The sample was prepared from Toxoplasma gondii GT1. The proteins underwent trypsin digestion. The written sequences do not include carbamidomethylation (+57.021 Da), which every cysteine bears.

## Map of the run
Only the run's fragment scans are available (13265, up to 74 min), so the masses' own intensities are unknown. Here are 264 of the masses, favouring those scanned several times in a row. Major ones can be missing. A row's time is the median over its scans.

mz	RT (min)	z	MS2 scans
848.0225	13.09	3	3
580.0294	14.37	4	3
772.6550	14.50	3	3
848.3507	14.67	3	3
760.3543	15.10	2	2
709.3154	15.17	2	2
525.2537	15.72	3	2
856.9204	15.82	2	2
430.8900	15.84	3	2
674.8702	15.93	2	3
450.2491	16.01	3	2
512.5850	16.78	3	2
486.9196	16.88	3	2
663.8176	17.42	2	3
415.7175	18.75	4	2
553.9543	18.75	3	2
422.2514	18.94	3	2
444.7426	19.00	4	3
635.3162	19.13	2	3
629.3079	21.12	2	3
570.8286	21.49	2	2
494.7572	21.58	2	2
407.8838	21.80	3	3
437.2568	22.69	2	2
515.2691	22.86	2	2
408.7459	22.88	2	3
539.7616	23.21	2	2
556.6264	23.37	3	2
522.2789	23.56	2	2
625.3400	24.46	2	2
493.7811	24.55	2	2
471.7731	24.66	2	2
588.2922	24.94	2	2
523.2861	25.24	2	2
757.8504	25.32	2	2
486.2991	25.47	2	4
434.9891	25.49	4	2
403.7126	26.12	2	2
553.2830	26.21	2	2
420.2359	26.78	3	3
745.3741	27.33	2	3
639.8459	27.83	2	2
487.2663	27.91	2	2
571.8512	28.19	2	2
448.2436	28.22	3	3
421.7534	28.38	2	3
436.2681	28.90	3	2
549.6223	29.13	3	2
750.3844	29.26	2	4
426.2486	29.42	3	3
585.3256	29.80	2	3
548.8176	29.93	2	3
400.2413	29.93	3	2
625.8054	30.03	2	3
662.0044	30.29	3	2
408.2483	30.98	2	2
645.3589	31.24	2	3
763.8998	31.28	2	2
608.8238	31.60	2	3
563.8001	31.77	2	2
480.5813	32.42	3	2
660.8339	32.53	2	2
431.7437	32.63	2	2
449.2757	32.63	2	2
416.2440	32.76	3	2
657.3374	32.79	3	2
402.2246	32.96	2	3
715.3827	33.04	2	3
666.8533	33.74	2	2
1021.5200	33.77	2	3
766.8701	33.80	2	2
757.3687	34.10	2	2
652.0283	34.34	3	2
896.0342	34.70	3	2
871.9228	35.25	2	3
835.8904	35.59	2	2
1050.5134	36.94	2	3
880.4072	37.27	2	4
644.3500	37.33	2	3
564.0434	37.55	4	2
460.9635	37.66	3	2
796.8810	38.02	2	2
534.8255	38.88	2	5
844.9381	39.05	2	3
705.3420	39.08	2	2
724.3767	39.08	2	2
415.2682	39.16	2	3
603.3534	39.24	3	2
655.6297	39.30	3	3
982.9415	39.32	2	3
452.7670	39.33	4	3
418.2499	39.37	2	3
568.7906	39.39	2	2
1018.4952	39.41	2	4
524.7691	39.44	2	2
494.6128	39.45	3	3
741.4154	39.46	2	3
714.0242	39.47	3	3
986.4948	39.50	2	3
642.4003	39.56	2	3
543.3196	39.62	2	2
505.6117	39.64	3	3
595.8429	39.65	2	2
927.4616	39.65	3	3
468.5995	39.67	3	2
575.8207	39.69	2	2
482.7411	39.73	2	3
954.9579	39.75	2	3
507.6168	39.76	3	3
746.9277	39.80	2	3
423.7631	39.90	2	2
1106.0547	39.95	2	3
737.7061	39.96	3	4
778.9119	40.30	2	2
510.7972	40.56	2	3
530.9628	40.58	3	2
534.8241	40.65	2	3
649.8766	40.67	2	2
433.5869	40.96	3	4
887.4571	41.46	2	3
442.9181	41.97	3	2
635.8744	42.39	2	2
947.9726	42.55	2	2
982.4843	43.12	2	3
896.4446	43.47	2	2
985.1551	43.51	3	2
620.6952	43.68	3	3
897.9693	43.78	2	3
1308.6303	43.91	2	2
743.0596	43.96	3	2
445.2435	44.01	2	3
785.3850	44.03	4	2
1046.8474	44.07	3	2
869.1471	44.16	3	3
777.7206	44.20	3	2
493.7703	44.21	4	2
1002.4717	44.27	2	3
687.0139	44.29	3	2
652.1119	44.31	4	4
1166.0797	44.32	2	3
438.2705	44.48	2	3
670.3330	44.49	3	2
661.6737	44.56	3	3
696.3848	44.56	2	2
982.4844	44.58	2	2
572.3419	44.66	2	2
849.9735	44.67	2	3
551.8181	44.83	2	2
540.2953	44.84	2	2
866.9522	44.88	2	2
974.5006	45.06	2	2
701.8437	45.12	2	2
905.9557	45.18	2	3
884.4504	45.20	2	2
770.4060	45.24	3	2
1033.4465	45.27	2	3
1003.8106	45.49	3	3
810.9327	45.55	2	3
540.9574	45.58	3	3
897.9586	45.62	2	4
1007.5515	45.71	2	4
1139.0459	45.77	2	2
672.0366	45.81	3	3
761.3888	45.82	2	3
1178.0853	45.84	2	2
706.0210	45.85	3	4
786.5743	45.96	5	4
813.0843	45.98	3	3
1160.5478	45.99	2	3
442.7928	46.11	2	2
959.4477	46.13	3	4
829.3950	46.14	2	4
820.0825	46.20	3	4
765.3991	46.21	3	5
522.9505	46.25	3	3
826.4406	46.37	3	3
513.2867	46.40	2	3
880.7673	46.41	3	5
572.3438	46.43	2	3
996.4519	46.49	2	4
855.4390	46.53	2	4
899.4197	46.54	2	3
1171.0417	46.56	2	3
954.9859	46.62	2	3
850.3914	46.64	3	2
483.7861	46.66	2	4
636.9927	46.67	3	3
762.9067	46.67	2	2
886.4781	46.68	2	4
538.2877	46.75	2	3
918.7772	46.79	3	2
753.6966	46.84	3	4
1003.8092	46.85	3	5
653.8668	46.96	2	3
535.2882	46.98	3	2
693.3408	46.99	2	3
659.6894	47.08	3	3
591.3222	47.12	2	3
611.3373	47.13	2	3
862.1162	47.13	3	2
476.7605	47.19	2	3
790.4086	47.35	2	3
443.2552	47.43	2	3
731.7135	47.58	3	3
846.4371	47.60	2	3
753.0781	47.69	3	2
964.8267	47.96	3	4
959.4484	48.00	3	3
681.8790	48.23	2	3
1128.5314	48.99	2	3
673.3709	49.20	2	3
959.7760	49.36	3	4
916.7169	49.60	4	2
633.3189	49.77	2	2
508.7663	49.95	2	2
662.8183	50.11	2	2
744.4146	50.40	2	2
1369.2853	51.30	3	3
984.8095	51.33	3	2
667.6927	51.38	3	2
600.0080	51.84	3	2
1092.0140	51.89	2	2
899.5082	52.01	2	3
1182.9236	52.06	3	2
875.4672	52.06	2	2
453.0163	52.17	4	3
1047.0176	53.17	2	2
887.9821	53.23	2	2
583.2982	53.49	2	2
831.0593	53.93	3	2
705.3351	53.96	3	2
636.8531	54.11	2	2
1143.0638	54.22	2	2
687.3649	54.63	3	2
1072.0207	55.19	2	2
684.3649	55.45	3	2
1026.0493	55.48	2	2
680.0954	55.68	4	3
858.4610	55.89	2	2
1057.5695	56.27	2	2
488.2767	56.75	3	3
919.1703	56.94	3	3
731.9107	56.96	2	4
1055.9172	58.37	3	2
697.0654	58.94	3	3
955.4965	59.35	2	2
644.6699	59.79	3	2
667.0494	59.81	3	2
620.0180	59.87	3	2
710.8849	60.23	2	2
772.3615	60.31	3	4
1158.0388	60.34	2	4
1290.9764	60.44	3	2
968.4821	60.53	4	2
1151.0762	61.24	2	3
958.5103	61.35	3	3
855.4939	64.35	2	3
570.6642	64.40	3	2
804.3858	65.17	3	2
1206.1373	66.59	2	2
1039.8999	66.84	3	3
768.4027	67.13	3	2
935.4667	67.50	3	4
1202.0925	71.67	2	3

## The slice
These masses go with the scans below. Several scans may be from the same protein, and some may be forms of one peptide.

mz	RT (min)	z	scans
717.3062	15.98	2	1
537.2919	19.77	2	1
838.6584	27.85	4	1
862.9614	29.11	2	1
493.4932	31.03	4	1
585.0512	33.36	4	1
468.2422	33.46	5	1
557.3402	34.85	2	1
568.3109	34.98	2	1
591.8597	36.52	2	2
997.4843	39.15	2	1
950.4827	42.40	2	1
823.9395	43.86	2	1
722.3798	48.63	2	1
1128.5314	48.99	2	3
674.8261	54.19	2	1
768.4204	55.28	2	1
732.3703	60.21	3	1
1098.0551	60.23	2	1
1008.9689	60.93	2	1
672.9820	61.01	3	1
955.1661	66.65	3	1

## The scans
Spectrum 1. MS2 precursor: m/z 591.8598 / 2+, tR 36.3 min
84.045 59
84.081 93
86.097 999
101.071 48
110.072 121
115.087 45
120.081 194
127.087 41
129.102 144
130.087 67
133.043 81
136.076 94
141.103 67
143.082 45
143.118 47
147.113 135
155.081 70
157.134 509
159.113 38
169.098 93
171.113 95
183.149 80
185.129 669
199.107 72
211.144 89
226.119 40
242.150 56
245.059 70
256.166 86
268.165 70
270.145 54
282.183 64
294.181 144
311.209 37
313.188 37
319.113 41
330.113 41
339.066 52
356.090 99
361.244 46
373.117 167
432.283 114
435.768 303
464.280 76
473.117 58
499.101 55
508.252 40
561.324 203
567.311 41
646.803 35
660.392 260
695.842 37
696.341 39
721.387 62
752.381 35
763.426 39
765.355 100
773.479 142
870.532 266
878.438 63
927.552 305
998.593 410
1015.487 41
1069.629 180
Ranking: {"IAAGPLVEATLK": "firm"}
From: Rhoptry protein ROP9 (TGGT1_243730, S7UG40)
Annotation: 84.05 [imm. E-H2O] | 84.08 [imm. K-NH3] | 86.10 [imm. L/I] | 115.09 [internal AA-CO] | 127.09 [internal GP-CO] | 129.10 [y1-H2O] | 130.09 [y1-NH3] | 143.08 [internal AA] | 147.11 [y1] | 155.08 [internal GP] | 157.13 [a2] | 183.15 [internal PL-CO] | 185.13 [b2] | 211.14 [internal PL] | 226.12 [internal AGP] | 256.17 [b3] | 268.17 [internal GPL] | 313.19 [b4] | 361.24 [y3] | 432.28 [y4] | 435.77 [y8++] | 464.28 [y9++] | 561.32 [y5] | 660.39 [y6] | 773.48 [y7] | 870.53 [y8] | 927.55 [y9] | 998.59 [y10] | 1069.63 [y11]

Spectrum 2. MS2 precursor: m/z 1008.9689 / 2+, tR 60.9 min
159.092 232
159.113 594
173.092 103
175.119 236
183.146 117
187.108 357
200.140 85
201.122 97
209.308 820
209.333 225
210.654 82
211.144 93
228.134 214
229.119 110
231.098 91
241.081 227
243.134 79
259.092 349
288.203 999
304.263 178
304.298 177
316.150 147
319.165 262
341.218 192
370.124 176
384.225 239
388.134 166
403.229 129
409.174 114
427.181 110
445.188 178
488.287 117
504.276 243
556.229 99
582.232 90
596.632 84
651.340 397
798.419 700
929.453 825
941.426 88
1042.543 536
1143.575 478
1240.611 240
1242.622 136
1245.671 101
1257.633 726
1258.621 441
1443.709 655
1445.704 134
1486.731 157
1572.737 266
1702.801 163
Ranking: {"SVEEEWNTLMFFTDLR": "firm"}
From: Domain K-type RNA binding proteins family protein (TGGT1_235930, A0A125YQ53)
Annotation: 159.09 [imm. W] | 159.11 [a2] | 175.12 [y1] | 187.11 [b2] | 201.12 [internal VE-CO] | 229.12 [internal VE] | 231.10 [internal EE-CO] | 241.08 [internal EE-H2O] | 259.09 [internal EE] | 288.20 [y2] | 316.15 [b3] | 370.12 [internal EEE-H2O] | 388.13 [internal EEE] | 403.23 [y3] | 427.18 [b4-H2O] | 445.19 [b4] | 504.28 [y4] | 556.23 [b5-H2O] | 651.34 [y5] | 798.42 [y6] | 929.45 [y7] | 1042.54 [y8] | 1143.58 [y9] | 1240.61 [y10-NH3] | 1257.63 [y10] | 1443.71 [y11] | 1572.74 [y12]

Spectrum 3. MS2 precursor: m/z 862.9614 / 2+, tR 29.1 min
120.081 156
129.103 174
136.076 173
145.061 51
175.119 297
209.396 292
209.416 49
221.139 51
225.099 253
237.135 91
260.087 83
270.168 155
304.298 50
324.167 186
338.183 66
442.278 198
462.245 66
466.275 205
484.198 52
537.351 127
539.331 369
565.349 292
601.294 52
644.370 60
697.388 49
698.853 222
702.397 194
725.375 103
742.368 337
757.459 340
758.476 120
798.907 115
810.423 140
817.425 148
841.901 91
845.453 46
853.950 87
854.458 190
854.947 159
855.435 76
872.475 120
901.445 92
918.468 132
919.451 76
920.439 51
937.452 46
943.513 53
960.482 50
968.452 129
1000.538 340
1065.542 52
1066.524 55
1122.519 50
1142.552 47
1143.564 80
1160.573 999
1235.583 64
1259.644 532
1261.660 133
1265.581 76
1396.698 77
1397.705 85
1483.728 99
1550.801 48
Ranking: {"KLSHVCGADLNILER": "firm"}
From: Domain K-type RNA binding proteins family protein (TGGT1_235930, A0A125YQ53)
Annotation: 175.12 [y1] | 225.10 [internal SH] | 237.14 [internal HV] | 324.17 [internal SHV] | 338.18 [internal LSH] | 466.28 [b4] | 484.20 [internal SHVC] | 537.35 [a5] | 565.35 [b5] | 644.37 [y5] | 698.85 [y12++] | 725.38 [b6] | 742.37 [y13++] | 757.46 [y6] | 798.91 [y14++] | 853.95 [precursor-H2O++] | 854.46 [precursor-NH3++] | 872.48 [y7] | 943.51 [y8] | 968.45 [b9] | 1000.54 [y9] | 1142.55 [y10-H2O] | 1160.57 [y10] | 1259.64 [y11] | 1396.70 [y12] | 1397.71 [y12 13C] | 1483.73 [y13] | 1550.80 [b14]

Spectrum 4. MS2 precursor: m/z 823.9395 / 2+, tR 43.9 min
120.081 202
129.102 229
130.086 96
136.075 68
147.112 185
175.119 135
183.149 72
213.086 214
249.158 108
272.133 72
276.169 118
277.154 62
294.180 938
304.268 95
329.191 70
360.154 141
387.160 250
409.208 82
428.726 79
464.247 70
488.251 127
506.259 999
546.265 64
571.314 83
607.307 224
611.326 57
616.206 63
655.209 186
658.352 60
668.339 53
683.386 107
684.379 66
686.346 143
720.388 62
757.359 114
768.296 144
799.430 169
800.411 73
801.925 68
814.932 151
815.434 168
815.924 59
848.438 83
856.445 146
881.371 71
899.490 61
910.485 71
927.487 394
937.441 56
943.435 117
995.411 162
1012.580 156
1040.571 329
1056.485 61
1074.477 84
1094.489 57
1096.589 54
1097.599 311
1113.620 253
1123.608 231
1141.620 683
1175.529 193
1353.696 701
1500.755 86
Ranking: {"RDDLSVLGALTPDFK": "firm"}
From: Rhoptry protein ROP9 (TGGT1_243730, S7UG40)
Annotation: 120.08 [imm. F] | 129.10 [y1-H2O] | 130.09 [y1-NH3] | 147.11 [y1] | 213.09 [internal PD] | 272.13 [b2] | 276.17 [y2-H2O] | 277.15 [y2-NH3] | 294.18 [y2] | 360.15 [internal PDF] | 387.16 [b3] | 409.21 [y3] | 428.73 [b8++] | 464.25 [b9++] | 488.25 [y4-H2O] | 506.26 [y4] | 571.31 [b11++] | 607.31 [y5] | 611.33 [b12-NH3++] | 658.35 [a6] | 668.34 [b6-H2O] | 686.35 [b6] | 720.39 [y6] | 799.43 [b7] | 814.93 [precursor-H2O++] | 815.43 [precursor-NH3++] | 848.44 [y8] | 856.45 [b8] | 899.49 [a9] | 927.49 [b9] | 1012.58 [a10] | 1040.57 [b10] | 1113.62 [a11] | 1123.61 [b11-H2O] | 1141.62 [b11] | 1353.70 [b13] | 1500.76 [b14]

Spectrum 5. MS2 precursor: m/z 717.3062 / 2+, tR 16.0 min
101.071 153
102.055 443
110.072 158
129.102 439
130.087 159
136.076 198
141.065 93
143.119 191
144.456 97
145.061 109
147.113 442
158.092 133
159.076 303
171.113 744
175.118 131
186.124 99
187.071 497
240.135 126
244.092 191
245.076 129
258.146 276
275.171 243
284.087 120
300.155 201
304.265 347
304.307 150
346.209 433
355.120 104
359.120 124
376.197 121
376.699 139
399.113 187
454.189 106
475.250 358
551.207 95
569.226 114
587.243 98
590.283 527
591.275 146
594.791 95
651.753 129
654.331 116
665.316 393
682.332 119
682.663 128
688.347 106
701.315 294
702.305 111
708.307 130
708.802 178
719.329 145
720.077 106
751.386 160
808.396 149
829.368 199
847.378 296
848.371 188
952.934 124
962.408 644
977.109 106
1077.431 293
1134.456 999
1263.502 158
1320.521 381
Ranking: {"LGEGDDEQDEAQK": "firm"}
From: Putative M phase phosphoprotein MPP10 (TGGT1_311410, S7UTP7)
Annotation: 101.07 [imm. Q] | 102.06 [imm. E] | 129.10 [y1-H2O] | 130.09 [y1-NH3] | 143.12 [a2] | 147.11 [y1] | 159.08 [internal GE-CO] | 171.11 [b2] | 187.07 [internal GE] | 244.09 [internal QD] | 245.08 [internal DE] | 258.15 [y2-NH3] | 275.17 [y2] | 300.16 [b3] | 346.21 [y3] | 359.12 [internal GEGD] | 454.19 [b5-H2O] | 475.25 [y4] | 569.23 [b6-H2O] | 590.28 [y5] | 651.75 [y12-H2O++] | 701.32 [y6-NH3] | 708.31 [precursor-H2O++] | 708.80 [precursor-NH3++] | 829.37 [y7-H2O] | 847.38 [y7] | 962.41 [y8] | 1077.43 [y9] | 1134.46 [y10] | 1263.50 [y11] | 1320.52 [y12]

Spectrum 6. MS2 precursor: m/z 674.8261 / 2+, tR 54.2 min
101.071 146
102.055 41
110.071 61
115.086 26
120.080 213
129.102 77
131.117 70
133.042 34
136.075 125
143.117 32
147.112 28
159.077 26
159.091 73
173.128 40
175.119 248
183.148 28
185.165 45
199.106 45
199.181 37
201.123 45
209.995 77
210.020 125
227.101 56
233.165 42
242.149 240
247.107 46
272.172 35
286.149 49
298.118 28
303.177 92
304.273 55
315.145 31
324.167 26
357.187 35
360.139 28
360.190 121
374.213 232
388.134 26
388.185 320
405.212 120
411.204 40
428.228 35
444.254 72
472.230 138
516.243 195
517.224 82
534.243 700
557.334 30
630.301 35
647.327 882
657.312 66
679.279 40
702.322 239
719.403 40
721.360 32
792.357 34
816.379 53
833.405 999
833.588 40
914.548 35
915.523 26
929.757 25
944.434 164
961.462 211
Ranking: {"(pyro)-QYLQWLCAQR": "firm"}
From: Domain K-type RNA binding proteins family protein (TGGT1_235930, A0A125YQ53)
Annotation: 101.07 [imm. Q] | 133.04 [imm. C(cam)] | 136.08 [imm. Y] | 159.09 [imm. W] | 175.12 [y1] | 242.15 [internal LQ] | 247.11 [a2] | 286.15 [y2-NH3] | 303.18 [y2] | 315.15 [internal QW] | 324.17 [y5++] | 357.19 [y3-NH3] | 360.19 [a3] | 374.21 [y3] | 388.19 [b3] | 405.21 [internal YLQ] | 428.23 [internal LQW] | 516.24 [b4] | 534.24 [y4] | 630.30 [y5-NH3] | 647.33 [y5] | 702.32 [b5] | 816.38 [y6-NH3] | 833.41 [y6] | 944.43 [y7-NH3] | 961.46 [y7]

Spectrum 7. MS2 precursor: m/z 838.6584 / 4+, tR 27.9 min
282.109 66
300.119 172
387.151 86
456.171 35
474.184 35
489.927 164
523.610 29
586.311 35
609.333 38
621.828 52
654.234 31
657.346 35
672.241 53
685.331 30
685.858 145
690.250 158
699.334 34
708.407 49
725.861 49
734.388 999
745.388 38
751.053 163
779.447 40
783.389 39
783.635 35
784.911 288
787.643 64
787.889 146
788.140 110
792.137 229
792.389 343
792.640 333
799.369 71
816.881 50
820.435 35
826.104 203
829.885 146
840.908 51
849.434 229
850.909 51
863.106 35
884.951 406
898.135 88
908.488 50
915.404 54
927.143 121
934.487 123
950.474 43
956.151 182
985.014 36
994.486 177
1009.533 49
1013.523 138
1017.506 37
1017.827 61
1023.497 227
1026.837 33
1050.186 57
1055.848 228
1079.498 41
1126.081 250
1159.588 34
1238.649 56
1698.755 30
Ranking: {"GEPSDSSSEPKPQGTVAETPGAASAAAAEVGRPSR": "firm"}
From: Rhoptry protein ROP9 (TGGT1_243730, S7UG40)
Annotation: 282.11 [internal PSD-H2O] | 300.12 [internal PSD] | 387.15 [internal PSDS] | 474.18 [internal PSDSS] | 489.93 [y16+++] | 523.61 [y17+++] | 586.31 [y12++] | 609.33 [internal PKPQGT] | 621.83 [y13++] | 657.35 [y14++] | 685.86 [y15++] | 734.39 [y16++] | 751.05 [y24+++] | 784.91 [y17++] | 792.14 [y33++++] | 792.39 [y33++++ 13C] | 792.64 [y33++++ 13C2] | 826.10 [y26+++] | 840.91 [y18-NH3++] | 849.43 [y18++] | 884.95 [y19++] | 898.14 [y28+++] | 927.14 [y29+++] | 934.49 [y20++] | 956.15 [y30+++] | 985.01 [y21++] | 994.49 [y31+++] | 1013.52 [y22++] | 1023.50 [y32+++] | 1055.85 [y33+++] | 1126.08 [y24++] | 1238.65 [y26++]

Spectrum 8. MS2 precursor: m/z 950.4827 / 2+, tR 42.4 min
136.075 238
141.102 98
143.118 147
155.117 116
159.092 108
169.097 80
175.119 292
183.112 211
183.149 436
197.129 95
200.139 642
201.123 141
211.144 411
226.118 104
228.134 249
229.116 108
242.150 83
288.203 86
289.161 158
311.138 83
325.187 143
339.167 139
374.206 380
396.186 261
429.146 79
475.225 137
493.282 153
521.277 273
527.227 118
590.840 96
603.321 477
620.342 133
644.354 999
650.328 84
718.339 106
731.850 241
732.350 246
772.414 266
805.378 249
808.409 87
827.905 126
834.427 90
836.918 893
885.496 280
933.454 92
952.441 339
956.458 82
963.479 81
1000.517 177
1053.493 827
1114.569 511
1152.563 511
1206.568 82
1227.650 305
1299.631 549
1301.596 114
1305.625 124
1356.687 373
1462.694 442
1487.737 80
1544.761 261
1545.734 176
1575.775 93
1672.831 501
Ranking: {"NIPIYFVTFSDKGENR": "firm"}
From: Rhoptry protein ROP9 (TGGT1_243730, S7UG40)
Annotation: 136.08 [imm. Y] | 175.12 [y1] | 183.11 [internal VT-H2O] | 183.15 [internal IP-CO] | 200.14 [a2] | 201.12 [internal VT] | 211.14 [internal IP] | 228.13 [b2] | 289.16 [y2] | 311.14 [internal YF] | 325.19 [b3] | 374.21 [internal PIY] | 475.23 [y4] | 521.28 [internal PIYF] | 603.32 [y5] | 620.34 [internal PIYFV] | 731.85 [y12++] | 732.35 [y12++ 13C] | 805.38 [y7] | 827.91 [y14-H2O++] | 836.92 [y14++] | 952.44 [y8] | 1053.49 [y9] | 1152.56 [y10] | 1299.63 [y11] | 1462.69 [y12] | 1575.78 [y13] | 1672.83 [y14]

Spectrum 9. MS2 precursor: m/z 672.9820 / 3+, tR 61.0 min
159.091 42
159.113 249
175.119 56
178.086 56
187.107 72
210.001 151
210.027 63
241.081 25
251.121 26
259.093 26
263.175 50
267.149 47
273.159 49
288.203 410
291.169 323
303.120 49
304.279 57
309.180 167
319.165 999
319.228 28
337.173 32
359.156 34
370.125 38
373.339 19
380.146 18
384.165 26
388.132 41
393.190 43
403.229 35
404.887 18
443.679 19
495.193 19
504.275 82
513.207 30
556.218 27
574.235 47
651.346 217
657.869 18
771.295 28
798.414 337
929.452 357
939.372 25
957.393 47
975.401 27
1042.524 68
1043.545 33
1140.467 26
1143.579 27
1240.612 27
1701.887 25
Same neutral mass as scan 2, in a different charge state and at about the same time. Shared peaks include scan 2's y2, y3, y4, y5, y6, y7, y8 and y9.
Ranking: {"SVEEEWNTLMFFTDLR": "firm"}
From: Domain K-type RNA binding proteins family protein (TGGT1_235930, A0A125YQ53)
Annotation: 159.09 [imm. W] | 159.11 [a2] | 175.12 [y1] | 187.11 [b2] | 241.08 [internal EE-H2O] | 259.09 [internal EE] | 288.20 [y2] | 370.13 [internal EEE-H2O] | 388.13 [internal EEE] | 403.23 [y3] | 504.28 [y4] | 556.22 [b5-H2O] | 574.24 [b5] | 651.35 [y5] | 798.41 [y6] | 929.45 [y7] | 957.39 [b8-H2O] | 975.40 [b8] | 1042.52 [y8] | 1143.58 [y9] | 1240.61 [y10-NH3]

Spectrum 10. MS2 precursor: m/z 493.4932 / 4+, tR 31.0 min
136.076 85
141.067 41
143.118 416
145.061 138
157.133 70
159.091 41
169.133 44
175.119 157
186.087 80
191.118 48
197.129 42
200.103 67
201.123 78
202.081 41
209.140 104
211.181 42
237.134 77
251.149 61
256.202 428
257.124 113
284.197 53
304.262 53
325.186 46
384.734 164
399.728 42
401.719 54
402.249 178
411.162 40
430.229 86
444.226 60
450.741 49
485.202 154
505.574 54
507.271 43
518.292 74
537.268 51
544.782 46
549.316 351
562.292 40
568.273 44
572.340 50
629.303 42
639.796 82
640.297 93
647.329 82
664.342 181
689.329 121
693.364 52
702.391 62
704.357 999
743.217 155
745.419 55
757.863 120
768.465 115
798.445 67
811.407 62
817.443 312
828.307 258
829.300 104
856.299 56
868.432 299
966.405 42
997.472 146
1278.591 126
Ranking: {"SGGAAIHVSGHEGFDFGAVR": "firm"}
From: Rhoptry protein ROP9 (TGGT1_243730, S7UG40)
Annotation: 145.06 [b2] | 175.12 [y1] | 186.09 [internal GGA] | 200.10 [internal GAA] | 202.08 [b3] | 257.12 [internal GGAA] | 402.25 [y4] | 411.16 [internal SGHE] | 505.57 [y14+++] | 549.32 [y5] | 639.80 [y12++] | 640.30 [y12++ 13C] | 664.34 [y6] | 689.33 [y13++] | 693.36 [b8] | 757.86 [y14++] | 811.41 [y7] | 868.43 [y8] | 997.47 [y9] | 1278.59 [y12]

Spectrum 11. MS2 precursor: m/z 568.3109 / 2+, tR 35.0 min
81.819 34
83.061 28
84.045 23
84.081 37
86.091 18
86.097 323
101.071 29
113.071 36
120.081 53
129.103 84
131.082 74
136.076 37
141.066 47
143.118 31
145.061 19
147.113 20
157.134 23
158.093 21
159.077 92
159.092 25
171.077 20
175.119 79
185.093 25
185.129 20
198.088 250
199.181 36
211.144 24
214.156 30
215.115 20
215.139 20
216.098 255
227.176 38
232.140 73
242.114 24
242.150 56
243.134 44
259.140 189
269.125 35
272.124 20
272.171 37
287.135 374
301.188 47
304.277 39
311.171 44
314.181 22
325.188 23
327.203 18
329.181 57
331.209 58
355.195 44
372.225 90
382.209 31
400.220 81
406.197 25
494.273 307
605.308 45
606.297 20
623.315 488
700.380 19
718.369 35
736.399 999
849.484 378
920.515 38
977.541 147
Ranking: {"ASGAILEYVGR": "firm"}
From: Domain K-type RNA binding proteins family protein (TGGT1_235930, A0A125YQ53)
Annotation: 84.05 [imm. E-H2O] | 86.10 [imm. L/I] | 131.08 [a2] | 136.08 [imm. Y] | 141.07 [b2-H2O] | 145.06 [internal SG] | 157.13 [internal AI-CO] | 158.09 [y1-NH3] | 159.08 [b2] | 175.12 [y1] | 185.13 [internal AI] | 198.09 [b3-H2O] | 199.18 [internal IL-CO] | 215.12 [y2-NH3] | 215.14 [internal LE-CO] | 216.10 [b3] | 227.18 [internal IL] | 232.14 [y2] | 242.15 [internal GAI] | 243.13 [internal LE] | 259.14 [a4] | 269.13 [b4-H2O] | 287.14 [b4] | 314.18 [y3-NH3] | 329.18 [internal SGAI] | 331.21 [y3] | 372.23 [a5] | 382.21 [b5-H2O] | 400.22 [b5] | 406.20 [internal LEY] | 494.27 [y4] | 605.31 [y5-H2O] | 623.32 [y5] | 736.40 [y6] | 849.48 [y7] | 920.52 [y8] | 977.54 [y9]

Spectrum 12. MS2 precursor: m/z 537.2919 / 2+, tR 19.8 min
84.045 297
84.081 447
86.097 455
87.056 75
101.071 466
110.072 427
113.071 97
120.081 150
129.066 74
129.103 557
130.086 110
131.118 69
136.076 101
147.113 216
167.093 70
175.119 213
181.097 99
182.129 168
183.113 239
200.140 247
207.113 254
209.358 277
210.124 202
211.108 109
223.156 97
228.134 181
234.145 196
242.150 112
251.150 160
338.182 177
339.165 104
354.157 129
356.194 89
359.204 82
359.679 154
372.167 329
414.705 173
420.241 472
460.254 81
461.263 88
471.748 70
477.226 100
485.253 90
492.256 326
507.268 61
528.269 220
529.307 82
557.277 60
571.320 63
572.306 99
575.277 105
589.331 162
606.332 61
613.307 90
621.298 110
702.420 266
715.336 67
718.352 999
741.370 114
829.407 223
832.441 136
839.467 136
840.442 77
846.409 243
Ranking: {"SFHIQQVSK": "firm"}
From: Rhoptry protein ROP9 (TGGT1_243730, S7UG40)
Annotation: 84.05 [imm. Q-NH3] | 84.08 [imm. K-NH3] | 86.10 [imm. L/I] | 101.07 [imm. Q] | 110.07 [imm. H] | 120.08 [imm. F] | 129.10 [y1-H2O] | 130.09 [y1-NH3] | 147.11 [y1] | 207.11 [a2] | 234.15 [y2] | 354.16 [b3-H2O] | 356.19 [internal QQV] | 372.17 [b3] | 420.24 [y7++] | 461.26 [y4] | 485.25 [b4] | 507.27 [internal HIQQ] | 571.32 [y5-H2O] | 572.31 [y5-NH3] | 589.33 [y5] | 613.31 [b5] | 702.42 [y6] | 741.37 [b6] | 839.47 [y7] | 840.44 [b7]

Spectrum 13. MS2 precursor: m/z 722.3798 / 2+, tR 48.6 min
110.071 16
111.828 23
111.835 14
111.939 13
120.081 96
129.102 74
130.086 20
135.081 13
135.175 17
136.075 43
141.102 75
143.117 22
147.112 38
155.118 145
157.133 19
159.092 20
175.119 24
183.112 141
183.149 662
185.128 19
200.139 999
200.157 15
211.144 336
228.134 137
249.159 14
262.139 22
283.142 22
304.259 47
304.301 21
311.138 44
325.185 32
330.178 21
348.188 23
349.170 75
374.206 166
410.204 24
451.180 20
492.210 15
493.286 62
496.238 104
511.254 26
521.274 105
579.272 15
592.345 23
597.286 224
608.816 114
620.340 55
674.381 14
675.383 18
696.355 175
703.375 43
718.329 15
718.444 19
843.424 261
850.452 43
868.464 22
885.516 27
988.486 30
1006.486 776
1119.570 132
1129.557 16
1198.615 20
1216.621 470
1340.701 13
Against scan 8, the neutral mass is about 456.21 Da lighter. The peaks in common include scan 8's b2 and b3. Shifted by that mass: that scan's y5 to 147.11 (y1 here), y7 to 349.17 (y3 here), y8 to 496.24 (y4 here), y9 to 597.29 (y5 here), y10 to 696.36 (y6 here).
Ranking: {"NIPIYFVTFSDK": "firm"}
From: Rhoptry protein ROP9 (TGGT1_243730, S7UG40)
Annotation: 120.08 [imm. F] | 129.10 [y1-H2O] | 130.09 [y1-NH3] | 136.08 [imm. Y] | 147.11 [y1] | 183.15 [internal IP-CO] | 200.14 [a2] | 211.14 [internal IP] | 228.13 [b2] | 262.14 [y2] | 283.14 [internal YF-CO] | 311.14 [internal YF] | 325.19 [b3] | 349.17 [y3] | 374.21 [internal PIY] | 410.20 [internal YFV] | 451.18 [internal TFSD] | 496.24 [y4] | 511.25 [internal YFVT] | 521.27 [internal PIYF] | 579.27 [y5-H2O] | 597.29 [y5] | 608.82 [y10++] | 620.34 [internal PIYFV] | 696.36 [y6] | 843.42 [y7] | 1006.49 [y8] | 1119.57 [y9] | 1198.62 [y10-H2O] | 1216.62 [y10]

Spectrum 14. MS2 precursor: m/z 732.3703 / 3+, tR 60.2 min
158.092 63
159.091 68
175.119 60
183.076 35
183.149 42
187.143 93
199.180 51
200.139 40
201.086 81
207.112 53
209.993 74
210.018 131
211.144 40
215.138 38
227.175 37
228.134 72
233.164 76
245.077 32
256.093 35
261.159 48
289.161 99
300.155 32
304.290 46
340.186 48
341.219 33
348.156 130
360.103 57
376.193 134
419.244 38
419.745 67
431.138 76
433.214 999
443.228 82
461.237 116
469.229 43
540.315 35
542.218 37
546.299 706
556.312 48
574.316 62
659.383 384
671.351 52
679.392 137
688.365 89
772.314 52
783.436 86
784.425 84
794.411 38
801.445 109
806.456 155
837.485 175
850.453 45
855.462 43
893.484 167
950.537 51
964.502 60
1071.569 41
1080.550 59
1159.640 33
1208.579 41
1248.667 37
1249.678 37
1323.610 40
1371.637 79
Ranking: {"EAFILNIADEDASFILGSGGR": "firm"}
From: Domain K-type RNA binding proteins family protein (TGGT1_235930, A0A125YQ53)
Annotation: 158.09 [y1-NH3] | 175.12 [y1] | 183.08 [b2-H2O] | 199.18 [internal IL-CO] | 200.14 [internal LN-CO] | 201.09 [b2] | 227.18 [internal IL] | 228.13 [internal LN] | 233.16 [internal FI-CO] | 245.08 [internal DE] | 261.16 [internal FI] | 289.16 [y3] | 300.16 [internal IAD] | 341.22 [internal ILN] | 348.16 [b3] | 360.10 [internal DED] | 376.19 [y4] | 431.14 [internal ADED] | 433.21 [y5] | 443.23 [b4-H2O] | 461.24 [b4] | 546.30 [y6] | 556.31 [b5-H2O] | 574.32 [b5] | 659.38 [y7] | 671.35 [b6-NH3] | 688.37 [b6] | 783.44 [b7-H2O] | 784.43 [b7-NH3] | 801.45 [b7] | 806.46 [y8] | 855.46 [b8-NH3] | 893.48 [y9] | 964.50 [y10] | 1208.58 [y12] | 1323.61 [y13] | 1371.64 [b13-H2O]

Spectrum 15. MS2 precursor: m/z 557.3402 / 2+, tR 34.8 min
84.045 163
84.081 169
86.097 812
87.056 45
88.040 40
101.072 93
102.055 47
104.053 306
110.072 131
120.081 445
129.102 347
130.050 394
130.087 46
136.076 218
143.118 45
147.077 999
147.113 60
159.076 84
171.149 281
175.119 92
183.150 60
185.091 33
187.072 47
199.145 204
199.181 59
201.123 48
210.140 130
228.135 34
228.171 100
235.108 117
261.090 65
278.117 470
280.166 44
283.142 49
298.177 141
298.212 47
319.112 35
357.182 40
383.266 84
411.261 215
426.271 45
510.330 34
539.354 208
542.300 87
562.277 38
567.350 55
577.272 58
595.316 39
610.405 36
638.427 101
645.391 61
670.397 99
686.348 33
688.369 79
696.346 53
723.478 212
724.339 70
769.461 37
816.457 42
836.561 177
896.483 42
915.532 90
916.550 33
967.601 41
Ranking: {"VVVKPSLIMQ": "firm"}
From: Rhoptry protein ROP9 (TGGT1_243730, S7UG40)
Annotation: 84.05 [imm. Q-NH3] | 84.08 [imm. K-NH3] | 86.10 [imm. L/I] | 101.07 [imm. Q] | 104.05 [imm. M] | 130.05 [y1-NH3] | 147.08 [y1] | 171.15 [a2] | 185.09 [internal PS] | 199.15 [b2] | 201.12 [internal SL] | 228.17 [internal VK] | 261.09 [y2-NH3] | 278.12 [y2] | 280.17 [internal PSL-H2O] | 298.18 [internal PSL] | 298.21 [b3] | 411.26 [internal PSLI] | 426.27 [internal KPSL] | 542.30 [internal PSLIM] | 688.37 [y6] | 723.48 [b7] | 816.46 [y7] | 836.56 [b8] | 915.53 [y8] | 967.60 [b9]

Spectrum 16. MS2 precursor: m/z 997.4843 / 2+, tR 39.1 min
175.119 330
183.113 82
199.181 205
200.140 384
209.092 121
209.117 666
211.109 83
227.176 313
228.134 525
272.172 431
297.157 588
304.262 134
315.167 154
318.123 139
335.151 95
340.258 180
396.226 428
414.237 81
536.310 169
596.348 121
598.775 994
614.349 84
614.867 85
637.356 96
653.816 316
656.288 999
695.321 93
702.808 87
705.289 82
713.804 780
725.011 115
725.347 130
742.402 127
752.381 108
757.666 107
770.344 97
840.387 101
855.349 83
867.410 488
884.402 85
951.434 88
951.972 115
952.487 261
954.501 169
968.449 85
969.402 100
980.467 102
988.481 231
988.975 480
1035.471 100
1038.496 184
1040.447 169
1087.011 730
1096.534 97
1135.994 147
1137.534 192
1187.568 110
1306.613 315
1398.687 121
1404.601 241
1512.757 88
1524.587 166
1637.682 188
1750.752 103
Ranking: {"ILLLDDDRANCVNFCR": "firm"}
From: Rhoptry protein ROP9 (TGGT1_243730, S7UG40)
Annotation: 175.12 [y1] | 199.18 [a2] | 227.18 [b2] | 318.12 [y2-NH3] | 335.15 [y2] | 340.26 [b3] | 598.78 [y9++] | 656.29 [y10++] | 695.32 [y5] | 705.29 [y11-NH3++] | 713.80 [y11++] | 855.35 [y6] | 884.40 [y14++] | 969.40 [y7] | 988.48 [precursor-H2O++] | 988.98 [precursor-NH3++] | 1040.45 [y8] | 1398.69 [b12] | 1512.76 [b13] | 1524.59 [y12-NH3] | 1637.68 [y13-NH3] | 1750.75 [y14-NH3]

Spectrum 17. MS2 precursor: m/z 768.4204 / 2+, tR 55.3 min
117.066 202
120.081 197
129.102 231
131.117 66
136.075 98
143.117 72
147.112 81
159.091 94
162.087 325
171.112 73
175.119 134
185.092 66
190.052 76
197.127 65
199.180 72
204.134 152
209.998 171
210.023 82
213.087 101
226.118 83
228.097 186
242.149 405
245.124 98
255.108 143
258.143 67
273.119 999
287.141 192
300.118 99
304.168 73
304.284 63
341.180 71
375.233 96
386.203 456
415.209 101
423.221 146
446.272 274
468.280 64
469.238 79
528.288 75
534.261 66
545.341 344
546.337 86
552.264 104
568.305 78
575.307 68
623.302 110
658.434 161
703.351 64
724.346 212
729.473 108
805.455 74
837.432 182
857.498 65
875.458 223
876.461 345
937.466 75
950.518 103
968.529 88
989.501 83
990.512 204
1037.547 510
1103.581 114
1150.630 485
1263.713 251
Ranking: unknown

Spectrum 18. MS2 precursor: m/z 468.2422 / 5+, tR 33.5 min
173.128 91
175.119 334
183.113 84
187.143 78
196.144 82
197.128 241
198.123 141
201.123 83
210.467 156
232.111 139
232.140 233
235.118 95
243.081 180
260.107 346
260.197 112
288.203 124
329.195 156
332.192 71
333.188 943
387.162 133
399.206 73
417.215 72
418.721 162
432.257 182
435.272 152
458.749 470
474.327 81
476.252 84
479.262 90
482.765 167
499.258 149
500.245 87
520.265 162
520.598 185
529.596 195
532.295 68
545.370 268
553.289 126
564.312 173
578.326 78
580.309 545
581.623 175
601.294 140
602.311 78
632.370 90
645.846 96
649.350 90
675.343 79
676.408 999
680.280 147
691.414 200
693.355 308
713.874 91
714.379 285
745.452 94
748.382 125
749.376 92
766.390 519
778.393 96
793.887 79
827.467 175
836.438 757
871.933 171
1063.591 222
Ranking: {"RDDLTIIHVPHECVGYVTGR": "firm"}
From: Domain K-type RNA binding proteins family protein (TGGT1_235930, A0A125YQ53)
Annotation: 175.12 [y1] | 232.14 [y2] | 333.19 [y3] | 387.16 [b3] | 432.26 [y4] | 476.25 [b12+++] | 482.77 [b8++] | 500.25 [b4] | 529.60 [b13+++] | 532.30 [b9++] | 581.62 [b15+++] | 601.29 [b5] | 649.35 [b11++] | 680.28 [internal PHECVG] | 713.87 [b12++] | 714.38 [b6] | 793.89 [b13++] | 827.47 [b7] | 871.93 [b15++] | 1063.59 [b9]

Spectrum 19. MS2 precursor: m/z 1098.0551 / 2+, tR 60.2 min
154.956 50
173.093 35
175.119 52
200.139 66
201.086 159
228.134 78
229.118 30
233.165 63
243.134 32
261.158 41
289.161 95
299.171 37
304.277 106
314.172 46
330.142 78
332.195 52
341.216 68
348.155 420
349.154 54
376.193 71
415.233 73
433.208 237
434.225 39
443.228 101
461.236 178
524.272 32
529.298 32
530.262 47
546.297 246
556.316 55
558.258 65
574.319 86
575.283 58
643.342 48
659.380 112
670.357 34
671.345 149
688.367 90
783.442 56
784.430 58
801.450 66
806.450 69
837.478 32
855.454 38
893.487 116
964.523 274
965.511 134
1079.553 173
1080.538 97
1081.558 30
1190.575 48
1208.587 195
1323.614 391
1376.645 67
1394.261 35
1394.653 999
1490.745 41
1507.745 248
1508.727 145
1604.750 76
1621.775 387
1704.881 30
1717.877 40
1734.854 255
Same neutral mass as scan 14, at another charge and at about the same time. Shared peaks include scan 14's y5, y6, y7, y8, y9, y10, y12 and y13.
Ranking: {"EAFILNIADEDASFILGSGGR": "firm"}
From: Domain K-type RNA binding proteins family protein (TGGT1_235930, A0A125YQ53)
Annotation: 173.09 [a2] | 175.12 [y1] | 200.14 [internal LN-CO] | 201.09 [b2] | 228.13 [internal LN] | 233.17 [internal FI-CO] | 261.16 [internal FI] | 289.16 [y3] | 299.17 [internal NIA] | 330.14 [b3-H2O] | 332.20 [internal AFI] | 341.22 [internal ILN] | 348.16 [b3] | 376.19 [y4] | 433.21 [y5] | 443.23 [b4-H2O] | 461.24 [b4] | 546.30 [y6] | 556.32 [b5-H2O] | 574.32 [b5] | 659.38 [y7] | 670.36 [b6-H2O] | 671.35 [b6-NH3] | 688.37 [b6] | 783.44 [b7-H2O] | 784.43 [b7-NH3] | 801.45 [b7] | 806.45 [y8] | 855.45 [b8-NH3] | 893.49 [y9] | 964.52 [y10] | 1079.55 [y11] | 1190.58 [y12-H2O] | 1208.59 [y12] | 1323.61 [y13] | 1376.65 [y14-H2O] | 1394.65 [y14] | 1507.75 [y15] | 1604.75 [y16-NH3] | 1621.78 [y16] | 1734.85 [y17]

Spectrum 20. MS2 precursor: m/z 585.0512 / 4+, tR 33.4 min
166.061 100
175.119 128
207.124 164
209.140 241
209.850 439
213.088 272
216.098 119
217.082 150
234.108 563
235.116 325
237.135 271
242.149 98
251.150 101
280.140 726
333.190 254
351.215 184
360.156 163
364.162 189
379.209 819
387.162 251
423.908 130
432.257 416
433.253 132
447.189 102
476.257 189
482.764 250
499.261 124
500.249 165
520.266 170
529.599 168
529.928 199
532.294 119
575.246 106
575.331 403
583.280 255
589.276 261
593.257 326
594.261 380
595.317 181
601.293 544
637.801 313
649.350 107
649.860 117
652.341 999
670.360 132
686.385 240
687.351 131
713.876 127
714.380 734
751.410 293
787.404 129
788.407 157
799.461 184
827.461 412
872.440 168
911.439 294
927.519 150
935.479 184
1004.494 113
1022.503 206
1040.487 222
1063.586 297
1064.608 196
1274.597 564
The same neutral mass as scan 18, at another charge and at about the same time. Shared peaks include scan 18's b9++, b11++, b12++, b12+++, b13+++, y1, y3 and y4.
Ranking: {"RDDLTIIHVPHECVGYVTGR": "firm"}
From: Domain K-type RNA binding proteins family protein (TGGT1_235930, A0A125YQ53)
Annotation: 175.12 [y1] | 209.14 [internal HV-CO] | 237.14 [internal HV] | 251.15 [internal IH] | 333.19 [y3] | 364.16 [internal PHE] | 387.16 [b3] | 432.26 [y4] | 476.26 [b12+++] | 482.76 [b8++] | 500.25 [b4] | 529.60 [b13+++] | 532.29 [b9++] | 583.28 [b5-H2O] | 589.28 [y10++] | 595.32 [y5] | 601.29 [b5] | 637.80 [y11++] | 649.35 [b11++] | 652.34 [y6] | 686.39 [a6] | 713.88 [b12++] | 714.38 [b6] | 751.41 [y7] | 827.46 [b7] | 911.44 [y8] | 1040.49 [y9] | 1063.59 [b9] | 1274.60 [y11]
Probably mixed in: AAHVPVPDFSQ/2 at m/z 584.29, with 234.11 [y2] | 280.14 [b3] | 379.21 [b4] | 575.33 [b6] | 593.26 [y5] | 787.40 [b8]

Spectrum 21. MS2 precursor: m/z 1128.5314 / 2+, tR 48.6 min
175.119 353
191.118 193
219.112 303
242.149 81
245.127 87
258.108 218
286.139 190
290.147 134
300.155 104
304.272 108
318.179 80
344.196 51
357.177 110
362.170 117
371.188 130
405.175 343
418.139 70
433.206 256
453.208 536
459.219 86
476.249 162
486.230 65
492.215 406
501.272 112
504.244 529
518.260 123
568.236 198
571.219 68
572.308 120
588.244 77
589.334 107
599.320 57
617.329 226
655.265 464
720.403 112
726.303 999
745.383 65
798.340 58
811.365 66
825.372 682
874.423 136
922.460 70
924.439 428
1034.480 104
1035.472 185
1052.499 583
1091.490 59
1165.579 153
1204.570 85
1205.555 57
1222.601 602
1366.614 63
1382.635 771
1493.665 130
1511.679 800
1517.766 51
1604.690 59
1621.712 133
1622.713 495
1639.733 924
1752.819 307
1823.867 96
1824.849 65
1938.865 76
Ranking: {"AFVDAIQECGIQVVASDYDR": "firm"}
From: Rhoptry protein ROP9 (TGGT1_243730, S7UG40)
Annotation: 175.12 [y1] | 191.12 [a2] | 219.11 [b2] | 242.15 [internal IQ] | 258.11 [internal QE] | 286.14 [internal VDA] | 290.15 [y2] | 300.16 [internal DAI] | 318.18 [b3] | 362.17 [internal FVD] | 418.14 [internal QEC] | 433.21 [b4] | 453.21 [y3] | 476.25 [a5] | 486.23 [b5-H2O] | 504.24 [b5] | 568.24 [y4] | 589.33 [a6] | 599.32 [b6-H2O] | 617.33 [b6] | 655.27 [y5] | 726.30 [y6] | 745.38 [b7] | 811.37 [y14-H2O++] | 825.37 [y7] | 874.42 [b8] | 924.44 [y8] | 1035.47 [y9-NH3] | 1052.50 [y9] | 1091.49 [b10] | 1165.58 [y10] | 1204.57 [b11] | 1222.60 [y11] | 1382.64 [y12] | 1493.67 [y13-H2O] | 1511.68 [y13] | 1621.71 [y14-H2O] | 1622.71 [y14-NH3] | 1639.73 [y14] | 1752.82 [y15] | 1823.87 [y16] | 1938.87 [y17]

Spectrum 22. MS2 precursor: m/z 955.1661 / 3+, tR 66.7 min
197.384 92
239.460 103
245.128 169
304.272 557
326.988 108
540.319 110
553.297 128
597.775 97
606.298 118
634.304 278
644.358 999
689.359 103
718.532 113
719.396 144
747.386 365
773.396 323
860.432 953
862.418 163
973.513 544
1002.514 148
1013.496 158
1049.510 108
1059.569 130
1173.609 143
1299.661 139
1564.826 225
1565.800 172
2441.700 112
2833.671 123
Ranking: {"GCGFVLLPSAPVTPFFSLLSEPLVCR": "good"}
From: GDP dissociation inhibitor (TGGT1_320750, S7UJZ4)
Annotation: 245.13 [internal PF] | 553.30 [internal PSAPVT] | 634.30 [b6] | 644.36 [y5] | 719.40 [a7] | 747.39 [b7] | 773.40 [y6] | 860.43 [y7] | 973.51 [y8] | 1002.51 [b10] | 1173.61 [y10] | 1299.66 [b13] | 1564.83 [y13]

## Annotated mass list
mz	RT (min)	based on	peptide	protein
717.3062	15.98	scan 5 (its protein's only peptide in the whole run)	LGEGDDEQDEAQK	Putative M phase phosphoprotein MPP10 (S7UTP7) (rests on one peptide)
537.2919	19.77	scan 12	SFHIQQVSK	Rhoptry protein ROP9 (S7UG40)
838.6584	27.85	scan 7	GEPSDSSSEPKPQGTVAETPGAASAAAAEVGRPSR	Rhoptry protein ROP9 (S7UG40)
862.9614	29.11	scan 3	KLSHVCGADLNILER	Domain K-type RNA binding proteins family protein (A0A125YQ53)
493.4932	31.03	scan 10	SGGAAIHVSGHEGFDFGAVR	Rhoptry protein ROP9 (S7UG40)
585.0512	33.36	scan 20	RDDLTIIHVPHECVGYVTGR	Domain K-type RNA binding proteins family protein (A0A125YQ53)
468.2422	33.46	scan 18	RDDLTIIHVPHECVGYVTGR	Domain K-type RNA binding proteins family protein (A0A125YQ53)
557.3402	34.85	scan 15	VVVKPSLIMQ	Rhoptry protein ROP9 (S7UG40)
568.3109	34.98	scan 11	ASGAILEYVGR	Domain K-type RNA binding proteins family protein (A0A125YQ53)
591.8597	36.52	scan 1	IAAGPLVEATLK	Rhoptry protein ROP9 (S7UG40)
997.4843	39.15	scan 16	ILLLDDDRANCVNFCR	Rhoptry protein ROP9 (S7UG40)
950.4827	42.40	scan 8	NIPIYFVTFSDKGENR	Rhoptry protein ROP9 (S7UG40)
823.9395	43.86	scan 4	RDDLSVLGALTPDFK	Rhoptry protein ROP9 (S7UG40)
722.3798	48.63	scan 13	NIPIYFVTFSDK	Rhoptry protein ROP9 (S7UG40)
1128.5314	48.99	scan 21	AFVDAIQECGIQVVASDYDR	Rhoptry protein ROP9 (S7UG40)
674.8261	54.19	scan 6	(pyro)-QYLQWLCAQR	Domain K-type RNA binding proteins family protein (A0A125YQ53)
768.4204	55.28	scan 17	unassigned	-
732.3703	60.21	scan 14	EAFILNIADEDASFILGSGGR	Domain K-type RNA binding proteins family protein (A0A125YQ53)
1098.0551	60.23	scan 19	EAFILNIADEDASFILGSGGR	Domain K-type RNA binding proteins family protein (A0A125YQ53)
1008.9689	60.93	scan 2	SVEEEWNTLMFFTDLR	Domain K-type RNA binding proteins family protein (A0A125YQ53)
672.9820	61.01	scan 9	SVEEEWNTLMFFTDLR	Domain K-type RNA binding proteins family protein (A0A125YQ53)
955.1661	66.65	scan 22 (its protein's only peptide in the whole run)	GCGFVLLPSAPVTPFFSLLSEPLVCR	GDP dissociation inhibitor (S7UJZ4) (rests on one peptide)

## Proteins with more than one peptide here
- Scans 1, 4, 7, 8, 10, 12, 13, 15, 16 and 21: 10 peptides of Rhoptry protein ROP9 (TGGT1_243730, S7UG40). These scans cover residues 80-114, 166-185, 198-212, 222-237, 241-252, 291-299 and 308-353 of its 353 residues.
- Scans 2, 3, 6, 9, 11, 14, 18, 19 and 20: 6 peptides of Domain K-type RNA binding proteins family protein (TGGT1_235930, A0A125YQ53). These scans cover residues 111-131, 135-149, 191-210, 217-232, 313-323 and 339-348 of its 570 residues.